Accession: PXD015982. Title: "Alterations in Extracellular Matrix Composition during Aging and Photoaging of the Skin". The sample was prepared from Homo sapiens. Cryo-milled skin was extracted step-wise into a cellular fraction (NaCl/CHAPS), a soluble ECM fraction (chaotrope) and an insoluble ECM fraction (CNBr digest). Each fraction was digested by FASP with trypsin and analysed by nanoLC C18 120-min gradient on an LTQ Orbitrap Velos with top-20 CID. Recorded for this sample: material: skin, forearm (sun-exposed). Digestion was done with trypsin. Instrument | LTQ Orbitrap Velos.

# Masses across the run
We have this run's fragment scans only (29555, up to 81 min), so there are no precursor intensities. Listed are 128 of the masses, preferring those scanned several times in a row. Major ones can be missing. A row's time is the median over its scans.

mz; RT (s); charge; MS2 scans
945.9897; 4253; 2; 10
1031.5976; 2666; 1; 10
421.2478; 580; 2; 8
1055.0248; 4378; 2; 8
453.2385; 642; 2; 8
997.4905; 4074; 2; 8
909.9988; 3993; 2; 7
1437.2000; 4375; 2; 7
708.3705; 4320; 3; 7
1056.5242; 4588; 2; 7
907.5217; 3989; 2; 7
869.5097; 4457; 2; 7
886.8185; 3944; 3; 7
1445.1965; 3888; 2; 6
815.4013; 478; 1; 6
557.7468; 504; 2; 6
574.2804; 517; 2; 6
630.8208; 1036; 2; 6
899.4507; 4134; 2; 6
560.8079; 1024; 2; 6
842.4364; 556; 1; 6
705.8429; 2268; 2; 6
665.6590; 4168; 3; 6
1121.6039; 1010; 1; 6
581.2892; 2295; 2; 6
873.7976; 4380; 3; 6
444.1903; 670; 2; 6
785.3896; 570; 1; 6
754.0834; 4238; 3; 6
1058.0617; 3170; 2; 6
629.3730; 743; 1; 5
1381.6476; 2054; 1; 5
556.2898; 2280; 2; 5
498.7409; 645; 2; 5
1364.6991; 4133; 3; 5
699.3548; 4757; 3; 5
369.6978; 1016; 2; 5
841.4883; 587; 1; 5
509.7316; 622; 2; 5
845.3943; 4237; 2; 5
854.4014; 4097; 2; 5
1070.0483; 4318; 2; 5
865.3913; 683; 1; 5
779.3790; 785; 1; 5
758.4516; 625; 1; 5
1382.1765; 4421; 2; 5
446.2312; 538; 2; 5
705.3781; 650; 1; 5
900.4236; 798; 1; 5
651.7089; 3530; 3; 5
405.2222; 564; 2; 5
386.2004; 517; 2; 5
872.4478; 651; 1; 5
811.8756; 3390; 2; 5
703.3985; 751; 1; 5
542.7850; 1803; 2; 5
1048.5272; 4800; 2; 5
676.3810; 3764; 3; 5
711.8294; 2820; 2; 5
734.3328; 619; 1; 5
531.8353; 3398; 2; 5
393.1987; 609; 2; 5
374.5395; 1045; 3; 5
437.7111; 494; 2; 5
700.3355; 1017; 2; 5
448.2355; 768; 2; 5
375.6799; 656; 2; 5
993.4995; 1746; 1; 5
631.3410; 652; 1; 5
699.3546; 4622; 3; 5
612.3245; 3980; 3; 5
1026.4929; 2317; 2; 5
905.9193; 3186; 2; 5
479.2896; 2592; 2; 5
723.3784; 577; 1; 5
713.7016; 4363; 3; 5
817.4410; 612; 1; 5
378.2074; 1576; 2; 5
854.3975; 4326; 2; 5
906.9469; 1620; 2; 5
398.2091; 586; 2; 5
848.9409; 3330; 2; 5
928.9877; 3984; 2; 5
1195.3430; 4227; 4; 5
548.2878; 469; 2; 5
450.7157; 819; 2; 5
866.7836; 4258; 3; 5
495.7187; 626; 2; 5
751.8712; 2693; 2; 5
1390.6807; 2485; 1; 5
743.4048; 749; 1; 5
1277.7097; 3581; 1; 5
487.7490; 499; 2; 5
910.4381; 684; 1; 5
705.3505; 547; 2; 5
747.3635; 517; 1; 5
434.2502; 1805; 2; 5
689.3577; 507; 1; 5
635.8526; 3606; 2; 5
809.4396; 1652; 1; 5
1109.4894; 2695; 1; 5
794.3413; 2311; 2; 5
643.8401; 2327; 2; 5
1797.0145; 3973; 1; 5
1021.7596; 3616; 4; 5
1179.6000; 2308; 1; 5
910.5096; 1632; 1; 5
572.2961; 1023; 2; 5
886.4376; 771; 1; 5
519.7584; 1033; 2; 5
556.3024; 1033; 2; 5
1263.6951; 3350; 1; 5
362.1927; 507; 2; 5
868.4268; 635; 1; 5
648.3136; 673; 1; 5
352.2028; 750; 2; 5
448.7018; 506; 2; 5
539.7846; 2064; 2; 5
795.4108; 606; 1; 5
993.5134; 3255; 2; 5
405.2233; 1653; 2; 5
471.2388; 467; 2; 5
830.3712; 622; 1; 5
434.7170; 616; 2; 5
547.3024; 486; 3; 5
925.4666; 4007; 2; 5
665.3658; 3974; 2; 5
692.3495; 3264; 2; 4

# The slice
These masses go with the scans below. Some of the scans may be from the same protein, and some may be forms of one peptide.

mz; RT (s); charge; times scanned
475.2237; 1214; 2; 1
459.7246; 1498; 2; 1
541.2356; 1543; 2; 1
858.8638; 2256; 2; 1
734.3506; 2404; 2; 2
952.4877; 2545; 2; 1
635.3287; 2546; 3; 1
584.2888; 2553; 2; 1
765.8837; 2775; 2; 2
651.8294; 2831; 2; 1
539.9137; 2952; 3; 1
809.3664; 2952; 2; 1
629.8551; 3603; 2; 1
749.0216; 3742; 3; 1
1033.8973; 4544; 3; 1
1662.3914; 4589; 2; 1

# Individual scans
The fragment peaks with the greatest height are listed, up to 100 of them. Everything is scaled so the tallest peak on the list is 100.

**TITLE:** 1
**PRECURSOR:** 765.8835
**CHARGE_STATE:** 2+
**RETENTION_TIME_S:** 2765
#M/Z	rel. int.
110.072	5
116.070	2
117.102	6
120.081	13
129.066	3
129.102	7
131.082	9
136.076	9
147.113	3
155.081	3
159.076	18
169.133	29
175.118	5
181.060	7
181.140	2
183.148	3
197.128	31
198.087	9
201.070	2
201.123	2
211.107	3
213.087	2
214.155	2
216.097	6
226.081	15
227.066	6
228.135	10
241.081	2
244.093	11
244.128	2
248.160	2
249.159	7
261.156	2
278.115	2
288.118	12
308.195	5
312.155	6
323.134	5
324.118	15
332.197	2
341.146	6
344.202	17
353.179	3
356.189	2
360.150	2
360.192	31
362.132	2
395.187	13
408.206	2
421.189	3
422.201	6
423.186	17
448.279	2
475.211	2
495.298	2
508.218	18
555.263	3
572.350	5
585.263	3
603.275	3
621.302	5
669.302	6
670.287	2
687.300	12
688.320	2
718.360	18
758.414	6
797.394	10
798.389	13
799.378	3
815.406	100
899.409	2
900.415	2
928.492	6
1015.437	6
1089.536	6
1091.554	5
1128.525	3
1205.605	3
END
Leading candidate: QDPVYIPPISC[Carbamidomethyl]NK
Estimated probability: 0.99
Source protein: Plakophilin-1 (PKP1, Q13835)
Matched peaks: y1-H2O at 129.102, immonium Y at 136.076, y1 at 147.113, internal-PV-CO at 169.133, internal-PV at 197.128, internal-IS at 201.123, internal-DP at 213.087, a2 at 216.097, b2-H2O at 226.081, b2-NH3 at 227.066, b2 at 244.093, y2-NH3 at 244.128, y2 at 261.156, internal-IPP at 308.195, internal-DPV at 312.155, b3-H2O at 323.134, b3-NH3 at 324.118, b3 at 341.146, internal-PVY at 360.192, y7++ at 408.206, y3 at 421.189, b4-H2O at 422.201, b4-NH3 at 423.186, y4 at 508.218, internal-PPISC[Carbamidomethyl] at 555.263, b5-H2O at 585.263, b5 at 603.275, y5 at 621.302, internal-PPISC[Carbamidomethyl]N at 669.302, y6 at 718.360, y7-H2O at 797.394, y7-NH3 at 798.389, y7 at 815.406, y8 at 928.492, y9 at 1091.554

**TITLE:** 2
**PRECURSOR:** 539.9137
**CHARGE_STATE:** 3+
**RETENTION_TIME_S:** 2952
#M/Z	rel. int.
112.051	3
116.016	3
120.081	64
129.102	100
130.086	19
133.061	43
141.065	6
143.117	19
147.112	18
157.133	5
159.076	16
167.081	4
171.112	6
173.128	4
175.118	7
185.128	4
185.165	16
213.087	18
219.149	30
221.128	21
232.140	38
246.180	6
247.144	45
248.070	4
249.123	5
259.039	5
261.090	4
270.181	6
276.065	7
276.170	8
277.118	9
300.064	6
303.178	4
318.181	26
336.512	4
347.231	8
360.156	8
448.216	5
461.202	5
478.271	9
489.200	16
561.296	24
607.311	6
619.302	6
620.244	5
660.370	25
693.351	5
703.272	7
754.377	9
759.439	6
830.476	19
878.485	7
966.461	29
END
Leading candidate: DC[Carbamidomethyl]TFKPDFEMTVK
Estimated probability: 0.99
Source protein: Isoform 3 of Dystonin (DST, Q03001-3)
Matched peaks: immonium F at 120.081, y1-H2O at 129.102, y1-NH3 at 130.086, y1 at 147.112, y2 at 246.180, a2 at 248.070, b2 at 276.065, y3 at 347.231, internal-PDF at 360.156, y4 at 478.271, internal-PDFE at 489.200, y5 at 607.311, y6 at 754.377, y8 at 966.461
Probably mixed in: VFAVVITDGR (2+), giving y1 at 175.118, y2 at 232.140, b2 at 247.144, b3 at 318.181, y4 at 448.216, y5 at 561.296, y6 at 660.370, y7 at 759.439, y8 at 830.476

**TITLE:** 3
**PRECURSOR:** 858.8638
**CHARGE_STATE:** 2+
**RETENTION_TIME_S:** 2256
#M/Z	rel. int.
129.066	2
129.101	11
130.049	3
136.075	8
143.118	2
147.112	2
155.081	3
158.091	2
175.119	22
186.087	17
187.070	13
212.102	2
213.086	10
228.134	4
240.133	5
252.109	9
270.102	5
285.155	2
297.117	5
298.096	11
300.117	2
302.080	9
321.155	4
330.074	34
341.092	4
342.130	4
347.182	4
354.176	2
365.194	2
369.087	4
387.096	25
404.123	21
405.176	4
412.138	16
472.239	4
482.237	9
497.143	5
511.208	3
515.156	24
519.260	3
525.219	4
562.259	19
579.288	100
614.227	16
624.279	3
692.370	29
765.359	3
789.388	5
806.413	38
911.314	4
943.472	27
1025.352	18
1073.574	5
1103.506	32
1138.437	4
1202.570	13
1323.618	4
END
Leading candidate: C[Pyro-carbamidomethyl]GEGQVC[Carbamidomethyl]HNLPGSYR
Estimated probability: 0.70
Could also be: other (prob. 0.30)
Source protein: Fibulin-2 (FBLN2, P98095), if the peptide is right
Matched peaks: immonium Y at 136.075, internal-PG at 155.081, y1-NH3 at 158.091, y1 at 175.119, internal-GQ at 186.087, internal-GE at 187.070, internal-QV at 228.134, internal-HN at 252.109, internal-C[Carbamidomethyl]H-CO at 270.102, internal-GQV at 285.155, internal-C[Carbamidomethyl]H at 298.096, a3 at 302.080, y2-NH3 at 321.155, b3 at 330.074, internal-HNL at 365.194, b4-H2O at 369.087, b4 at 387.096, internal-PGSY at 405.176, internal-C[Carbamidomethyl]HN at 412.138, y8++ at 472.239, y4 at 482.237, b5-H2O at 497.143, internal-VC[Carbamidomethyl]HN at 511.208, b5 at 515.156, y5-NH3 at 562.259, y5 at 579.288, b6 at 614.227, y6 at 692.370, y7-NH3 at 789.388, y7 at 806.413, b8 at 911.314, y8 at 943.472, b9 at 1025.352, y9 at 1103.506, b10 at 1138.437, y10 at 1202.570

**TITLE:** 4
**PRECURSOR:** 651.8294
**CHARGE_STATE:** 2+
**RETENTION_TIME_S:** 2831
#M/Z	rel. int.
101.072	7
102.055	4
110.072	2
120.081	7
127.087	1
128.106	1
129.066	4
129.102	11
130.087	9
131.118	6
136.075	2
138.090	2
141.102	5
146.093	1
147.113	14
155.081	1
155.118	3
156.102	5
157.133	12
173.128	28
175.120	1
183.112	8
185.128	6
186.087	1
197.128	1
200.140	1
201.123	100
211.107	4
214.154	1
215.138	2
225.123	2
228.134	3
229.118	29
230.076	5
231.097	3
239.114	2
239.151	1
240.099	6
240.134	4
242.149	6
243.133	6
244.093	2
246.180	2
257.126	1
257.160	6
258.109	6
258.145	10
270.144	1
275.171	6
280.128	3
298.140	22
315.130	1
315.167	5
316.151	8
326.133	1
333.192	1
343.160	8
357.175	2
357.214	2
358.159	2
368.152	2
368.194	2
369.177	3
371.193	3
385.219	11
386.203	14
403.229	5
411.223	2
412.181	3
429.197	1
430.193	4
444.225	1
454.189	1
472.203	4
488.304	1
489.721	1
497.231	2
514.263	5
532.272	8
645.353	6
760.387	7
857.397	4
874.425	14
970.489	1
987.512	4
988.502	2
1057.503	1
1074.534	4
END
Leading candidate: DLSLNDLEQQK
Estimated probability: 0.99
Source protein: Isoform 3 of Dystonin (DST, Q03001-3)
Matched peaks: immonium Q at 101.072, immonium E at 102.055, y1-H2O at 129.102, y1-NH3 at 130.087, y1 at 147.113, internal-LN-CO at 200.140, a2 at 201.123, b2-H2O at 211.107, internal-LE-CO at 215.138, internal-LE-H2O at 225.123, internal-LN at 228.134, b2 at 229.118, internal-ND at 230.076, internal-EQ-H2O at 240.099, internal-LE at 243.133, internal-QQ at 257.126, y2-H2O at 257.160, internal-EQ at 258.109, y2-NH3 at 258.145, y2 at 275.171, b3-H2O at 298.140, internal-SLN at 315.167, b3 at 316.151, internal-LND at 343.160, internal-DLE at 358.159, internal-LEQ at 371.193, y3-H2O at 385.219, y3-NH3 at 386.203, y3 at 403.229, b4-H2O at 411.223, internal-SLND at 430.193, internal-NDLE at 472.203, y4-H2O at 514.263, y4 at 532.272, y5 at 645.353, y6 at 760.387, y7-NH3 at 857.397, y7 at 874.425, y8-NH3 at 970.489, y8 at 987.512, y9 at 1074.534

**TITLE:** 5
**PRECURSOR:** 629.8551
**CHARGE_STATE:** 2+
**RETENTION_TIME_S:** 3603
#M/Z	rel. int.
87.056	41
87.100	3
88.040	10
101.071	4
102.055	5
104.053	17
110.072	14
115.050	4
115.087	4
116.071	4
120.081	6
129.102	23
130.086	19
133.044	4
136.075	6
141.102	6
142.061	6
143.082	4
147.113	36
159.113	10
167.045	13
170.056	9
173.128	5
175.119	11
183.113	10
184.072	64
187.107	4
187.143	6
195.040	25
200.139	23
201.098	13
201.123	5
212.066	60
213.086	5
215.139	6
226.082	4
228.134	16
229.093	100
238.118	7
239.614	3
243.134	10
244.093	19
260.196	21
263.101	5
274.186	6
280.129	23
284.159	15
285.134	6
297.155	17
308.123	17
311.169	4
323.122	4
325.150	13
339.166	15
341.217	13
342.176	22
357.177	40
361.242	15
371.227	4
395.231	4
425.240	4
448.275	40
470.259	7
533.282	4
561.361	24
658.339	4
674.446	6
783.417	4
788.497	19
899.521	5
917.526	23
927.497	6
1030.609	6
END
Leading candidate: NNIENLISTLK
Estimated probability: 0.99
Source protein: Isoform 3 of Dystonin (DST, Q03001-3) (or a close relative)
Matched peaks: a1 at 87.056, immonium E at 102.055, y1-H2O at 129.102, y1-NH3 at 130.086, y1 at 147.113, internal-IS-CO at 173.128, internal-IS-H2O at 183.113, internal-TL-CO at 187.143, internal-NI-CO at 200.139, a2 at 201.098, internal-IS at 201.123, b2-NH3 at 212.066, internal-TL at 215.139, internal-EN-H2O at 226.082, internal-NI at 228.134, b2 at 229.093, internal-IE at 243.134, internal-EN at 244.093, y2 at 260.196, b3-NH3 at 325.150, internal-NIE-H2O at 339.166, internal-NLI at 341.217, b3 at 342.176, internal-NIE at 357.177, y3 at 361.242, y4 at 448.275, internal-IENL at 470.259, y5 at 561.361, y6 at 674.446, y7 at 788.497, y8-H2O at 899.521, y8 at 917.526, y9 at 1030.609

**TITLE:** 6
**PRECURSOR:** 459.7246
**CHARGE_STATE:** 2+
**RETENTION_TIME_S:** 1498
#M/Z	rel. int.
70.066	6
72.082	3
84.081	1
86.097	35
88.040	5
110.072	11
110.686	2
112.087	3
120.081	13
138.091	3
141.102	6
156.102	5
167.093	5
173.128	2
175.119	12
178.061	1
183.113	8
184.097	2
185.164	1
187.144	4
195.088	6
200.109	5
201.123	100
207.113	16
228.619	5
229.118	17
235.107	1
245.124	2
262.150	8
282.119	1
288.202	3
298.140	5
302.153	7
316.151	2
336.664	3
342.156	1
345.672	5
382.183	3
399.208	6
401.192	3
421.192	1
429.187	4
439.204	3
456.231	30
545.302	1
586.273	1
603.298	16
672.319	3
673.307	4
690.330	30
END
Leading candidate: DLSFGHSR
Estimated probability: 0.99
Source protein: Plakophilin-1 (PKP1, Q13835)
Matched peaks: immonium L/I at 86.097, a1 at 88.040, immonium H at 110.072, immonium R-NH3 at 112.087, immonium F at 120.081, internal-GH-CO at 167.093, y1 at 175.119, internal-GH at 195.088, a2 at 201.123, internal-SF-CO at 207.113, y4++ at 228.619, b2 at 229.118, internal-SF at 235.107, y2-NH3 at 245.124, y2 at 262.150, internal-GHS at 282.119, b3-H2O at 298.140, y5++ at 302.153, b3 at 316.151, y6-H2O++ at 336.664, internal-FGH at 342.156, y6++ at 345.672, y3-NH3 at 382.183, y3 at 399.208, internal-SFGH at 429.187, y4-NH3 at 439.204, y4 at 456.231, y5-NH3 at 586.273, y5 at 603.298, y6-H2O at 672.319, y6-NH3 at 673.307, y6 at 690.330

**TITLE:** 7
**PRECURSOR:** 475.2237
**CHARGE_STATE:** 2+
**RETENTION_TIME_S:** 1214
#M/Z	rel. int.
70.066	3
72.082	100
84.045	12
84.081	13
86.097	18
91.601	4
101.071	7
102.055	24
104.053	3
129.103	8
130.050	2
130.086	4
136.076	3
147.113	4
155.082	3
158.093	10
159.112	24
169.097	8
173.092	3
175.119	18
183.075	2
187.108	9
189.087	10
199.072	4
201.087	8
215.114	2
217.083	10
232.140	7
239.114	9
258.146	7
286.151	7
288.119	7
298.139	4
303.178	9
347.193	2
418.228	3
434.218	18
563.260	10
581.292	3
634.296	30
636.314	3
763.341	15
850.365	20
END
Leading candidate: VSEAEMAGR
Estimated probability: 0.99
Source protein: Fibulin-2 (FBLN2, P98095)
Matched peaks: immonium V at 72.082, immonium E-H2O at 84.045, immonium E at 102.055, immonium M at 104.053, y1-NH3 at 158.093, a2 at 159.112, b2-H2O at 169.097, internal-EA-CO at 173.092, y1 at 175.119, internal-EA-H2O at 183.075, b2 at 187.108, internal-SE-CO at 189.087, internal-SE-H2O at 199.072, internal-EA at 201.087, y2-NH3 at 215.114, internal-SE at 217.083, y2 at 232.140, y3-NH3 at 286.151, internal-SEA at 288.119, b3-H2O at 298.139, y3 at 303.178, y4 at 434.218, y5 at 563.260, y6 at 634.296, y7 at 763.341, y8 at 850.365

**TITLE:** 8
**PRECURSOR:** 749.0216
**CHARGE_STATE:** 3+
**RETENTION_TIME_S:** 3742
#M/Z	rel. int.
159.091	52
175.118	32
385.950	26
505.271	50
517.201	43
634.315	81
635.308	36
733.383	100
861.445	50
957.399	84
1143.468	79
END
Leading candidate: DTYHPLDDWIQQVETTQR
Estimated probability: 0.90
Source protein: Isoform 3 of Dystonin (DST, Q03001-3) (or a close relative)
Matched peaks: immonium W at 159.091, y1 at 175.118, y4 at 505.271, b4 at 517.201, y5 at 634.315, y6 at 733.383, y7 at 861.445, b8 at 957.399, b9 at 1143.468

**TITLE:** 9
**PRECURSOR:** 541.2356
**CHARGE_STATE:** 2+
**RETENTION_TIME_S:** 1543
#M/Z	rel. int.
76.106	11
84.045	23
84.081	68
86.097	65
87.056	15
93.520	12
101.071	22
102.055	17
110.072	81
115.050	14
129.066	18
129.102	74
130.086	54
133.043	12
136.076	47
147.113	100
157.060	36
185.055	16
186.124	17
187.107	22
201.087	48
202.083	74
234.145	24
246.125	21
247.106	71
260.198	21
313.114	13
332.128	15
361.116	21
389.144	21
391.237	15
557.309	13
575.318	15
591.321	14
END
Leading candidate: SNEC[Carbamidomethyl]AEMLK
Estimated probability: 0.99
Source protein: Isoform 3 of Dystonin (DST, Q03001-3)
Matched peaks: immonium E-H2O at 84.045, immonium K-NH3 at 84.081, immonium L/I at 86.097, immonium N at 87.056, immonium E at 102.055, y1-H2O at 129.102, y1-NH3 at 130.086, immonium C(cam) at 133.043, y1 at 147.113, b2-NH3 at 185.055, b2 at 202.083, y2 at 260.198, b3-H2O at 313.114, internal-AEM at 332.128, y3 at 391.237, y5 at 591.321

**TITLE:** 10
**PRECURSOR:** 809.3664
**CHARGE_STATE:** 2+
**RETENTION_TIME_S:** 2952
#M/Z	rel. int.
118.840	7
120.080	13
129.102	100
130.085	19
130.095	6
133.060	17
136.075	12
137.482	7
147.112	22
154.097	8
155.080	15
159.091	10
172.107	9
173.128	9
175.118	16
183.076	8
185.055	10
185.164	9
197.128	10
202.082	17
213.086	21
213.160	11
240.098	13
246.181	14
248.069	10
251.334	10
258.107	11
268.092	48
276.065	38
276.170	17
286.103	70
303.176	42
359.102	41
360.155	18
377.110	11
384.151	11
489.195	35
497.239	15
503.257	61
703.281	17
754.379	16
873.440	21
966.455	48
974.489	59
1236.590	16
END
The same neutral mass as scan 2, in a different charge state and at about the same time. Shared peaks include that scan's b2, y1, y2, y6 and y8.
Leading candidate: DC[Carbamidomethyl]TFKPDFEMTVK
Estimated probability: 0.99
Source protein: Isoform 3 of Dystonin (DST, Q03001-3)
Matched peaks: immonium F at 120.080, y1-H2O at 129.102, y1-NH3 at 130.085, y1 at 147.112, y2 at 246.181, a2 at 248.069, b2 at 276.065, b3-H2O at 359.102, internal-PDF at 360.155, b3 at 377.110, internal-PDFE at 489.195, y6 at 754.379, y8 at 966.455

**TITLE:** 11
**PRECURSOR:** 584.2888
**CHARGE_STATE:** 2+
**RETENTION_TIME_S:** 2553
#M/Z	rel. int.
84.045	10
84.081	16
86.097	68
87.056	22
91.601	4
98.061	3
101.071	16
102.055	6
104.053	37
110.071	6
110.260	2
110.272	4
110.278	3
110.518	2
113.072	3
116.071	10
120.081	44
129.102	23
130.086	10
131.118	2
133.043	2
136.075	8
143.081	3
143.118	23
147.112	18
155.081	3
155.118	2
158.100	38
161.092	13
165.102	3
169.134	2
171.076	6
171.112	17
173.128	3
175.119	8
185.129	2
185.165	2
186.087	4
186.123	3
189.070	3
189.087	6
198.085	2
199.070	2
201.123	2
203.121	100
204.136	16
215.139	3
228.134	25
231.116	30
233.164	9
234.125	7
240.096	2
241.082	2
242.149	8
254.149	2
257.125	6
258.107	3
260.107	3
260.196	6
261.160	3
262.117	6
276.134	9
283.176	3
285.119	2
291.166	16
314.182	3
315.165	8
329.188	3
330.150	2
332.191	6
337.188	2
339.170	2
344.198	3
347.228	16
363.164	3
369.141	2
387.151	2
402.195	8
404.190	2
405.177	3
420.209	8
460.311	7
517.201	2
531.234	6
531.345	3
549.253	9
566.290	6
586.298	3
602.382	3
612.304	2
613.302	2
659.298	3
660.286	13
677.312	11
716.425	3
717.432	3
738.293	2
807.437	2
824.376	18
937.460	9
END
Leading candidate: MVLFQEESGK
Estimated probability: 0.99
Source protein: Isoform 3 of Dystonin (DST, Q03001-3)
Matched peaks: immonium E-H2O at 84.045, immonium K-NH3 at 84.081, immonium L/I at 86.097, immonium Q at 101.071, immonium E at 102.055, immonium M at 104.053, immonium F at 120.081, y1-H2O at 129.102, y1-NH3 at 130.086, y1 at 147.112, y2-H2O at 186.123, a2 at 203.121, y2 at 204.136, b2 at 231.116, internal-LF-CO at 233.164, internal-QE-H2O at 240.096, internal-QE at 258.107, internal-LF at 261.160, internal-FQ at 276.134, y3 at 291.166, y6-H2O++ at 330.150, b3 at 344.198, internal-QEE-H2O at 369.141, internal-QEE at 387.151, y4-H2O at 402.195, internal-FQE at 405.177, y4 at 420.209, y5-H2O at 531.234, y5 at 549.253, y6-H2O at 659.298, y6-NH3 at 660.286, y6 at 677.312, y7 at 824.376, y8 at 937.460

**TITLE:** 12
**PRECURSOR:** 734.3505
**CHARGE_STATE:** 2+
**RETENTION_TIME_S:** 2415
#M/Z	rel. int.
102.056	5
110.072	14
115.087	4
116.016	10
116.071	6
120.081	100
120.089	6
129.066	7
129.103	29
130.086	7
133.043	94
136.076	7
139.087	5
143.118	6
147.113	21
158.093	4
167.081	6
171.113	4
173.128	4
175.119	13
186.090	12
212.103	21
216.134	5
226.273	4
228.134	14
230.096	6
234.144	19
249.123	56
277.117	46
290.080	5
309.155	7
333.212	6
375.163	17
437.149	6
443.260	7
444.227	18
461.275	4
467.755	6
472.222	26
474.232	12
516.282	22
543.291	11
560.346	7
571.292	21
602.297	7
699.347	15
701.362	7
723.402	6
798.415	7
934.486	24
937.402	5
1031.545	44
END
Leading candidate: FEC[Carbamidomethyl]PPNYVQVSK
Estimated probability: 0.99
Source protein: Fibulin-2 (FBLN2, P98095)
Matched peaks: immonium E at 102.056, immonium F at 120.081, y1-H2O at 129.103, y1-NH3 at 130.086, immonium C(cam) at 133.043, immonium Y at 136.076, y1 at 147.113, internal-PN at 212.103, y2-H2O at 216.134, internal-VQ at 228.134, y2 at 234.144, a2 at 249.123, b2 at 277.117, internal-EC[Carbamidomethyl] at 290.080, internal-PPN at 309.155, y3 at 333.212, internal-PNY at 375.163, b3 at 437.149, y4-H2O at 443.260, y4 at 461.275, y8++ at 467.755, internal-PPNY at 472.222, internal-PNYV at 474.232, y9++ at 516.282, y5 at 560.346, internal-PNYVQ at 602.297, internal-PPNYVQ at 699.347, internal-PNYVQV at 701.362, y6 at 723.402, y8 at 934.486, y9 at 1031.545

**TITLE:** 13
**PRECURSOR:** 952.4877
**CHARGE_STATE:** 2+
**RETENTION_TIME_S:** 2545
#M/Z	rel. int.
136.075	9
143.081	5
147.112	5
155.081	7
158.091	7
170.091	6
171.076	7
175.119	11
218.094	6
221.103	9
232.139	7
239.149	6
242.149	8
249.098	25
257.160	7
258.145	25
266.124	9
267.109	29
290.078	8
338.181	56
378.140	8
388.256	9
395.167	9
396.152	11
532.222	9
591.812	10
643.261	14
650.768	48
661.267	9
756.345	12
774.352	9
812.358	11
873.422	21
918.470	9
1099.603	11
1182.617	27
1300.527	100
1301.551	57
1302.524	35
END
Leading candidate: EHEHQLVLLQC[Carbamidomethyl]EIQK
Estimated probability: 0.99
Source protein: Isoform 3 of Dystonin (DST, Q03001-3)
Matched peaks: y1 at 147.112, b2-H2O at 249.098, y2-H2O at 257.160, y2-NH3 at 258.145, b2 at 267.109, b3-H2O at 378.140, y3 at 388.256, internal-EHQ at 395.167, b3 at 396.152, b5-H2O at 643.261, b5 at 661.267, b6-H2O at 756.345, b6 at 774.352, b7 at 873.422, y7 at 918.470

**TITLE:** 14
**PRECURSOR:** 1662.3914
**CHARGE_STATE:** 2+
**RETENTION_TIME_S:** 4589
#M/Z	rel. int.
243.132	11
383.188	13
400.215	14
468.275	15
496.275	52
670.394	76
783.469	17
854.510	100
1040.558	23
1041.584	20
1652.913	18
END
Leading candidate: QLTGLLWNLSSTDELKEELIADALPVLADR
Estimated probability: 0.60
Could also be: other (prob. 0.40)
Source protein: Plakophilin-1 (PKP1, Q13835), if the peptide is right
Matched peaks: internal-EL at 243.132, b4-NH3 at 383.188, b4 at 400.215, b5-NH3 at 496.275, y6 at 670.394, y7 at 783.469, y8 at 854.510, y10 at 1040.558, y15 at 1652.913

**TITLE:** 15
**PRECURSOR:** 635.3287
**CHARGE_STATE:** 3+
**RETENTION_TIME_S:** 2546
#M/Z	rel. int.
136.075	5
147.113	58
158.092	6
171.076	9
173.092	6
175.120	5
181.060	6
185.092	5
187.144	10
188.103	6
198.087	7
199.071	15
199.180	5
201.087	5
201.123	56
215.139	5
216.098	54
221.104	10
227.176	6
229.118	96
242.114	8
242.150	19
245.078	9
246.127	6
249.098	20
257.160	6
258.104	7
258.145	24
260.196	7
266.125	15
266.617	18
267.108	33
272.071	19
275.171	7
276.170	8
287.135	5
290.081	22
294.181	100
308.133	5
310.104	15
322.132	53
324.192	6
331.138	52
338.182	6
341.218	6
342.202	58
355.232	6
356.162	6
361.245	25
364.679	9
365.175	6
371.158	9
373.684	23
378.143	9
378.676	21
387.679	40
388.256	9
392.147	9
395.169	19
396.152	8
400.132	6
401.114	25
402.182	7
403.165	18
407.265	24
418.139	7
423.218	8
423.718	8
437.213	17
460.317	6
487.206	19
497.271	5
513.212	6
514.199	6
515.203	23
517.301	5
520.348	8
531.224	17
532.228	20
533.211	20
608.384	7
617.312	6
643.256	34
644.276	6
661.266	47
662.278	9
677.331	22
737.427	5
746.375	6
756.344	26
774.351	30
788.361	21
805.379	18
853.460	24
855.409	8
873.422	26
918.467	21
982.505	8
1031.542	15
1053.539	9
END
The same neutral mass as scan 13, at another charge and at about the same time. The peaks in common include scan 13's b2, b3, b5, b6, b7, y1, y3 and y7.
Leading candidate: EHEHQLVLLQC[Carbamidomethyl]EIQK
Estimated probability: 0.99
Source protein: Isoform 3 of Dystonin (DST, Q03001-3)
Matched peaks: y1 at 147.113, b2-H2O at 249.098, y2-H2O at 257.160, b4-H2O++ at 258.104, y2-NH3 at 258.145, b2 at 267.108, y2 at 275.171, b5-H2O++ at 322.132, b5++ at 331.138, internal-QLV at 341.218, internal-LLQ at 355.232, b3-H2O at 378.143, b6-H2O++ at 378.676, b6++ at 387.679, y3 at 388.256, internal-EHQ at 395.169, b3 at 396.152, internal-LQC[Carbamidomethyl] at 402.182, internal-C[Carbamidomethyl]EI at 403.165, internal-QC[Carbamidomethyl]E at 418.139, b7++ at 437.213, b4-H2O at 515.203, y4 at 517.301, internal-LQC[Carbamidomethyl]E at 531.224, internal-HEHQ at 532.228, b4 at 533.211, b5-H2O at 643.256, b5 at 661.266, y5 at 677.331, b6-H2O at 756.344, b6 at 774.351, y6-NH3 at 788.361, y6 at 805.379, b7-H2O at 855.409, b7 at 873.422, y7 at 918.467, y8 at 1031.542

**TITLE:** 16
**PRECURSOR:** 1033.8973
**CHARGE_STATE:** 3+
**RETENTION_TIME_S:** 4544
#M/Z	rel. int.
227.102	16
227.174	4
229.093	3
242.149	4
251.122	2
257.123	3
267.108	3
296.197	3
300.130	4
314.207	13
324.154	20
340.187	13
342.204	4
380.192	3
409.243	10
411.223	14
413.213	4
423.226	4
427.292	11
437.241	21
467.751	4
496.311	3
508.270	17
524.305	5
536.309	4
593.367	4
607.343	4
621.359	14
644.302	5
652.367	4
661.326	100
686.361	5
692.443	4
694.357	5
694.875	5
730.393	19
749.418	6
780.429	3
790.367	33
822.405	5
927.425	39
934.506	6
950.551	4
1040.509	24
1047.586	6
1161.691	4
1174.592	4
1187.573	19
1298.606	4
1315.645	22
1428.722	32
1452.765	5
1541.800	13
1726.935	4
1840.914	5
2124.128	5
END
Leading candidate: VPPEIALQQGLLNNAILQFLHEPSSNTR
Estimated probability: 0.90
Source protein: Isoform 3 of Dystonin (DST, Q03001-3)
Matched peaks: internal-PE at 227.102, internal-LL at 227.174, internal-NN at 229.093, internal-LQ at 242.149, internal-QQ at 257.123, internal-HE at 267.108, internal-NNA at 300.130, internal-PPE at 324.154, internal-PEI at 340.187, internal-LHE at 380.192, internal-PEIA at 411.223, internal-LNNA at 413.213, b4 at 423.226, internal-PPEI at 437.241, internal-PEIAL at 524.305, b5 at 536.309, b6 at 607.343, internal-PPEIAL at 621.359, y6-NH3 at 644.302, internal-PEIALQ at 652.367, y6 at 661.326, y7 at 790.367, y8 at 927.425, y9 at 1040.509, y10 at 1187.573, y11-NH3 at 1298.606, y11 at 1315.645, y12 at 1428.722, y13 at 1541.800, y16 at 1840.914, y19 at 2124.128

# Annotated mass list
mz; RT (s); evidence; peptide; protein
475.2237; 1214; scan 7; VSEAEMAGR; FBLN2
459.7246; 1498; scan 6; DLSFGHSR; PKP1
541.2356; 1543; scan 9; SNEC[Carbamidomethyl]AEMLK; DST
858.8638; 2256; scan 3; C[Pyro-carbamidomethyl]GEGQVC[Carbamidomethyl]HNLPGSYR (uncertain); FBLN2, if the peptide is right
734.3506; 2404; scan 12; FEC[Carbamidomethyl]PPNYVQVSK; FBLN2
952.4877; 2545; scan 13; EHEHQLVLLQC[Carbamidomethyl]EIQK; DST
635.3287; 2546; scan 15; EHEHQLVLLQC[Carbamidomethyl]EIQK; DST
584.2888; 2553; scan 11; MVLFQEESGK; DST
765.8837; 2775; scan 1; QDPVYIPPISC[Carbamidomethyl]NK; PKP1
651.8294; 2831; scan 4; DLSLNDLEQQK; DST
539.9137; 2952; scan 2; DC[Carbamidomethyl]TFKPDFEMTVK; DST
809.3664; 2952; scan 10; DC[Carbamidomethyl]TFKPDFEMTVK; DST
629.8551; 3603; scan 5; NNIENLISTLK; DST (or a close relative)
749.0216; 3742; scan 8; DTYHPLDDWIQQVETTQR; DST (or a close relative)
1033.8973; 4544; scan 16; VPPEIALQQGLLNNAILQFLHEPSSNTR; DST
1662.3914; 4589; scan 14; QLTGLLWNLSSTDELKEELIADALPVLADR (uncertain); PKP1, if the peptide is right

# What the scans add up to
- Scans 1 and 6: 2 peptides of Plakophilin-1 (PKP1, Q13835). These scans cover residues 210-230 of its 747 residues. Scan 14 may belong here too.
- Scans 2, 4, 5, 8, 9, 10, 11, 13, 15 and 16: 8 peptides of Isoform 3 of Dystonin (DST, Q03001-3). These scans cover residues 880-890, 971-988, 1260-1270, 1565-1573, 1737-1746, 1855-1869, 1875-1887 and 2263-2290 of its 2649 residues. 2 of the peptides could also come from a close relative.
- Scans 7 and 12: 2 peptides of Fibulin-2 (FBLN2, P98095). These scans cover residues 577-585 and 1054-1065 of its 1184 residues. Scan 3 may belong here too.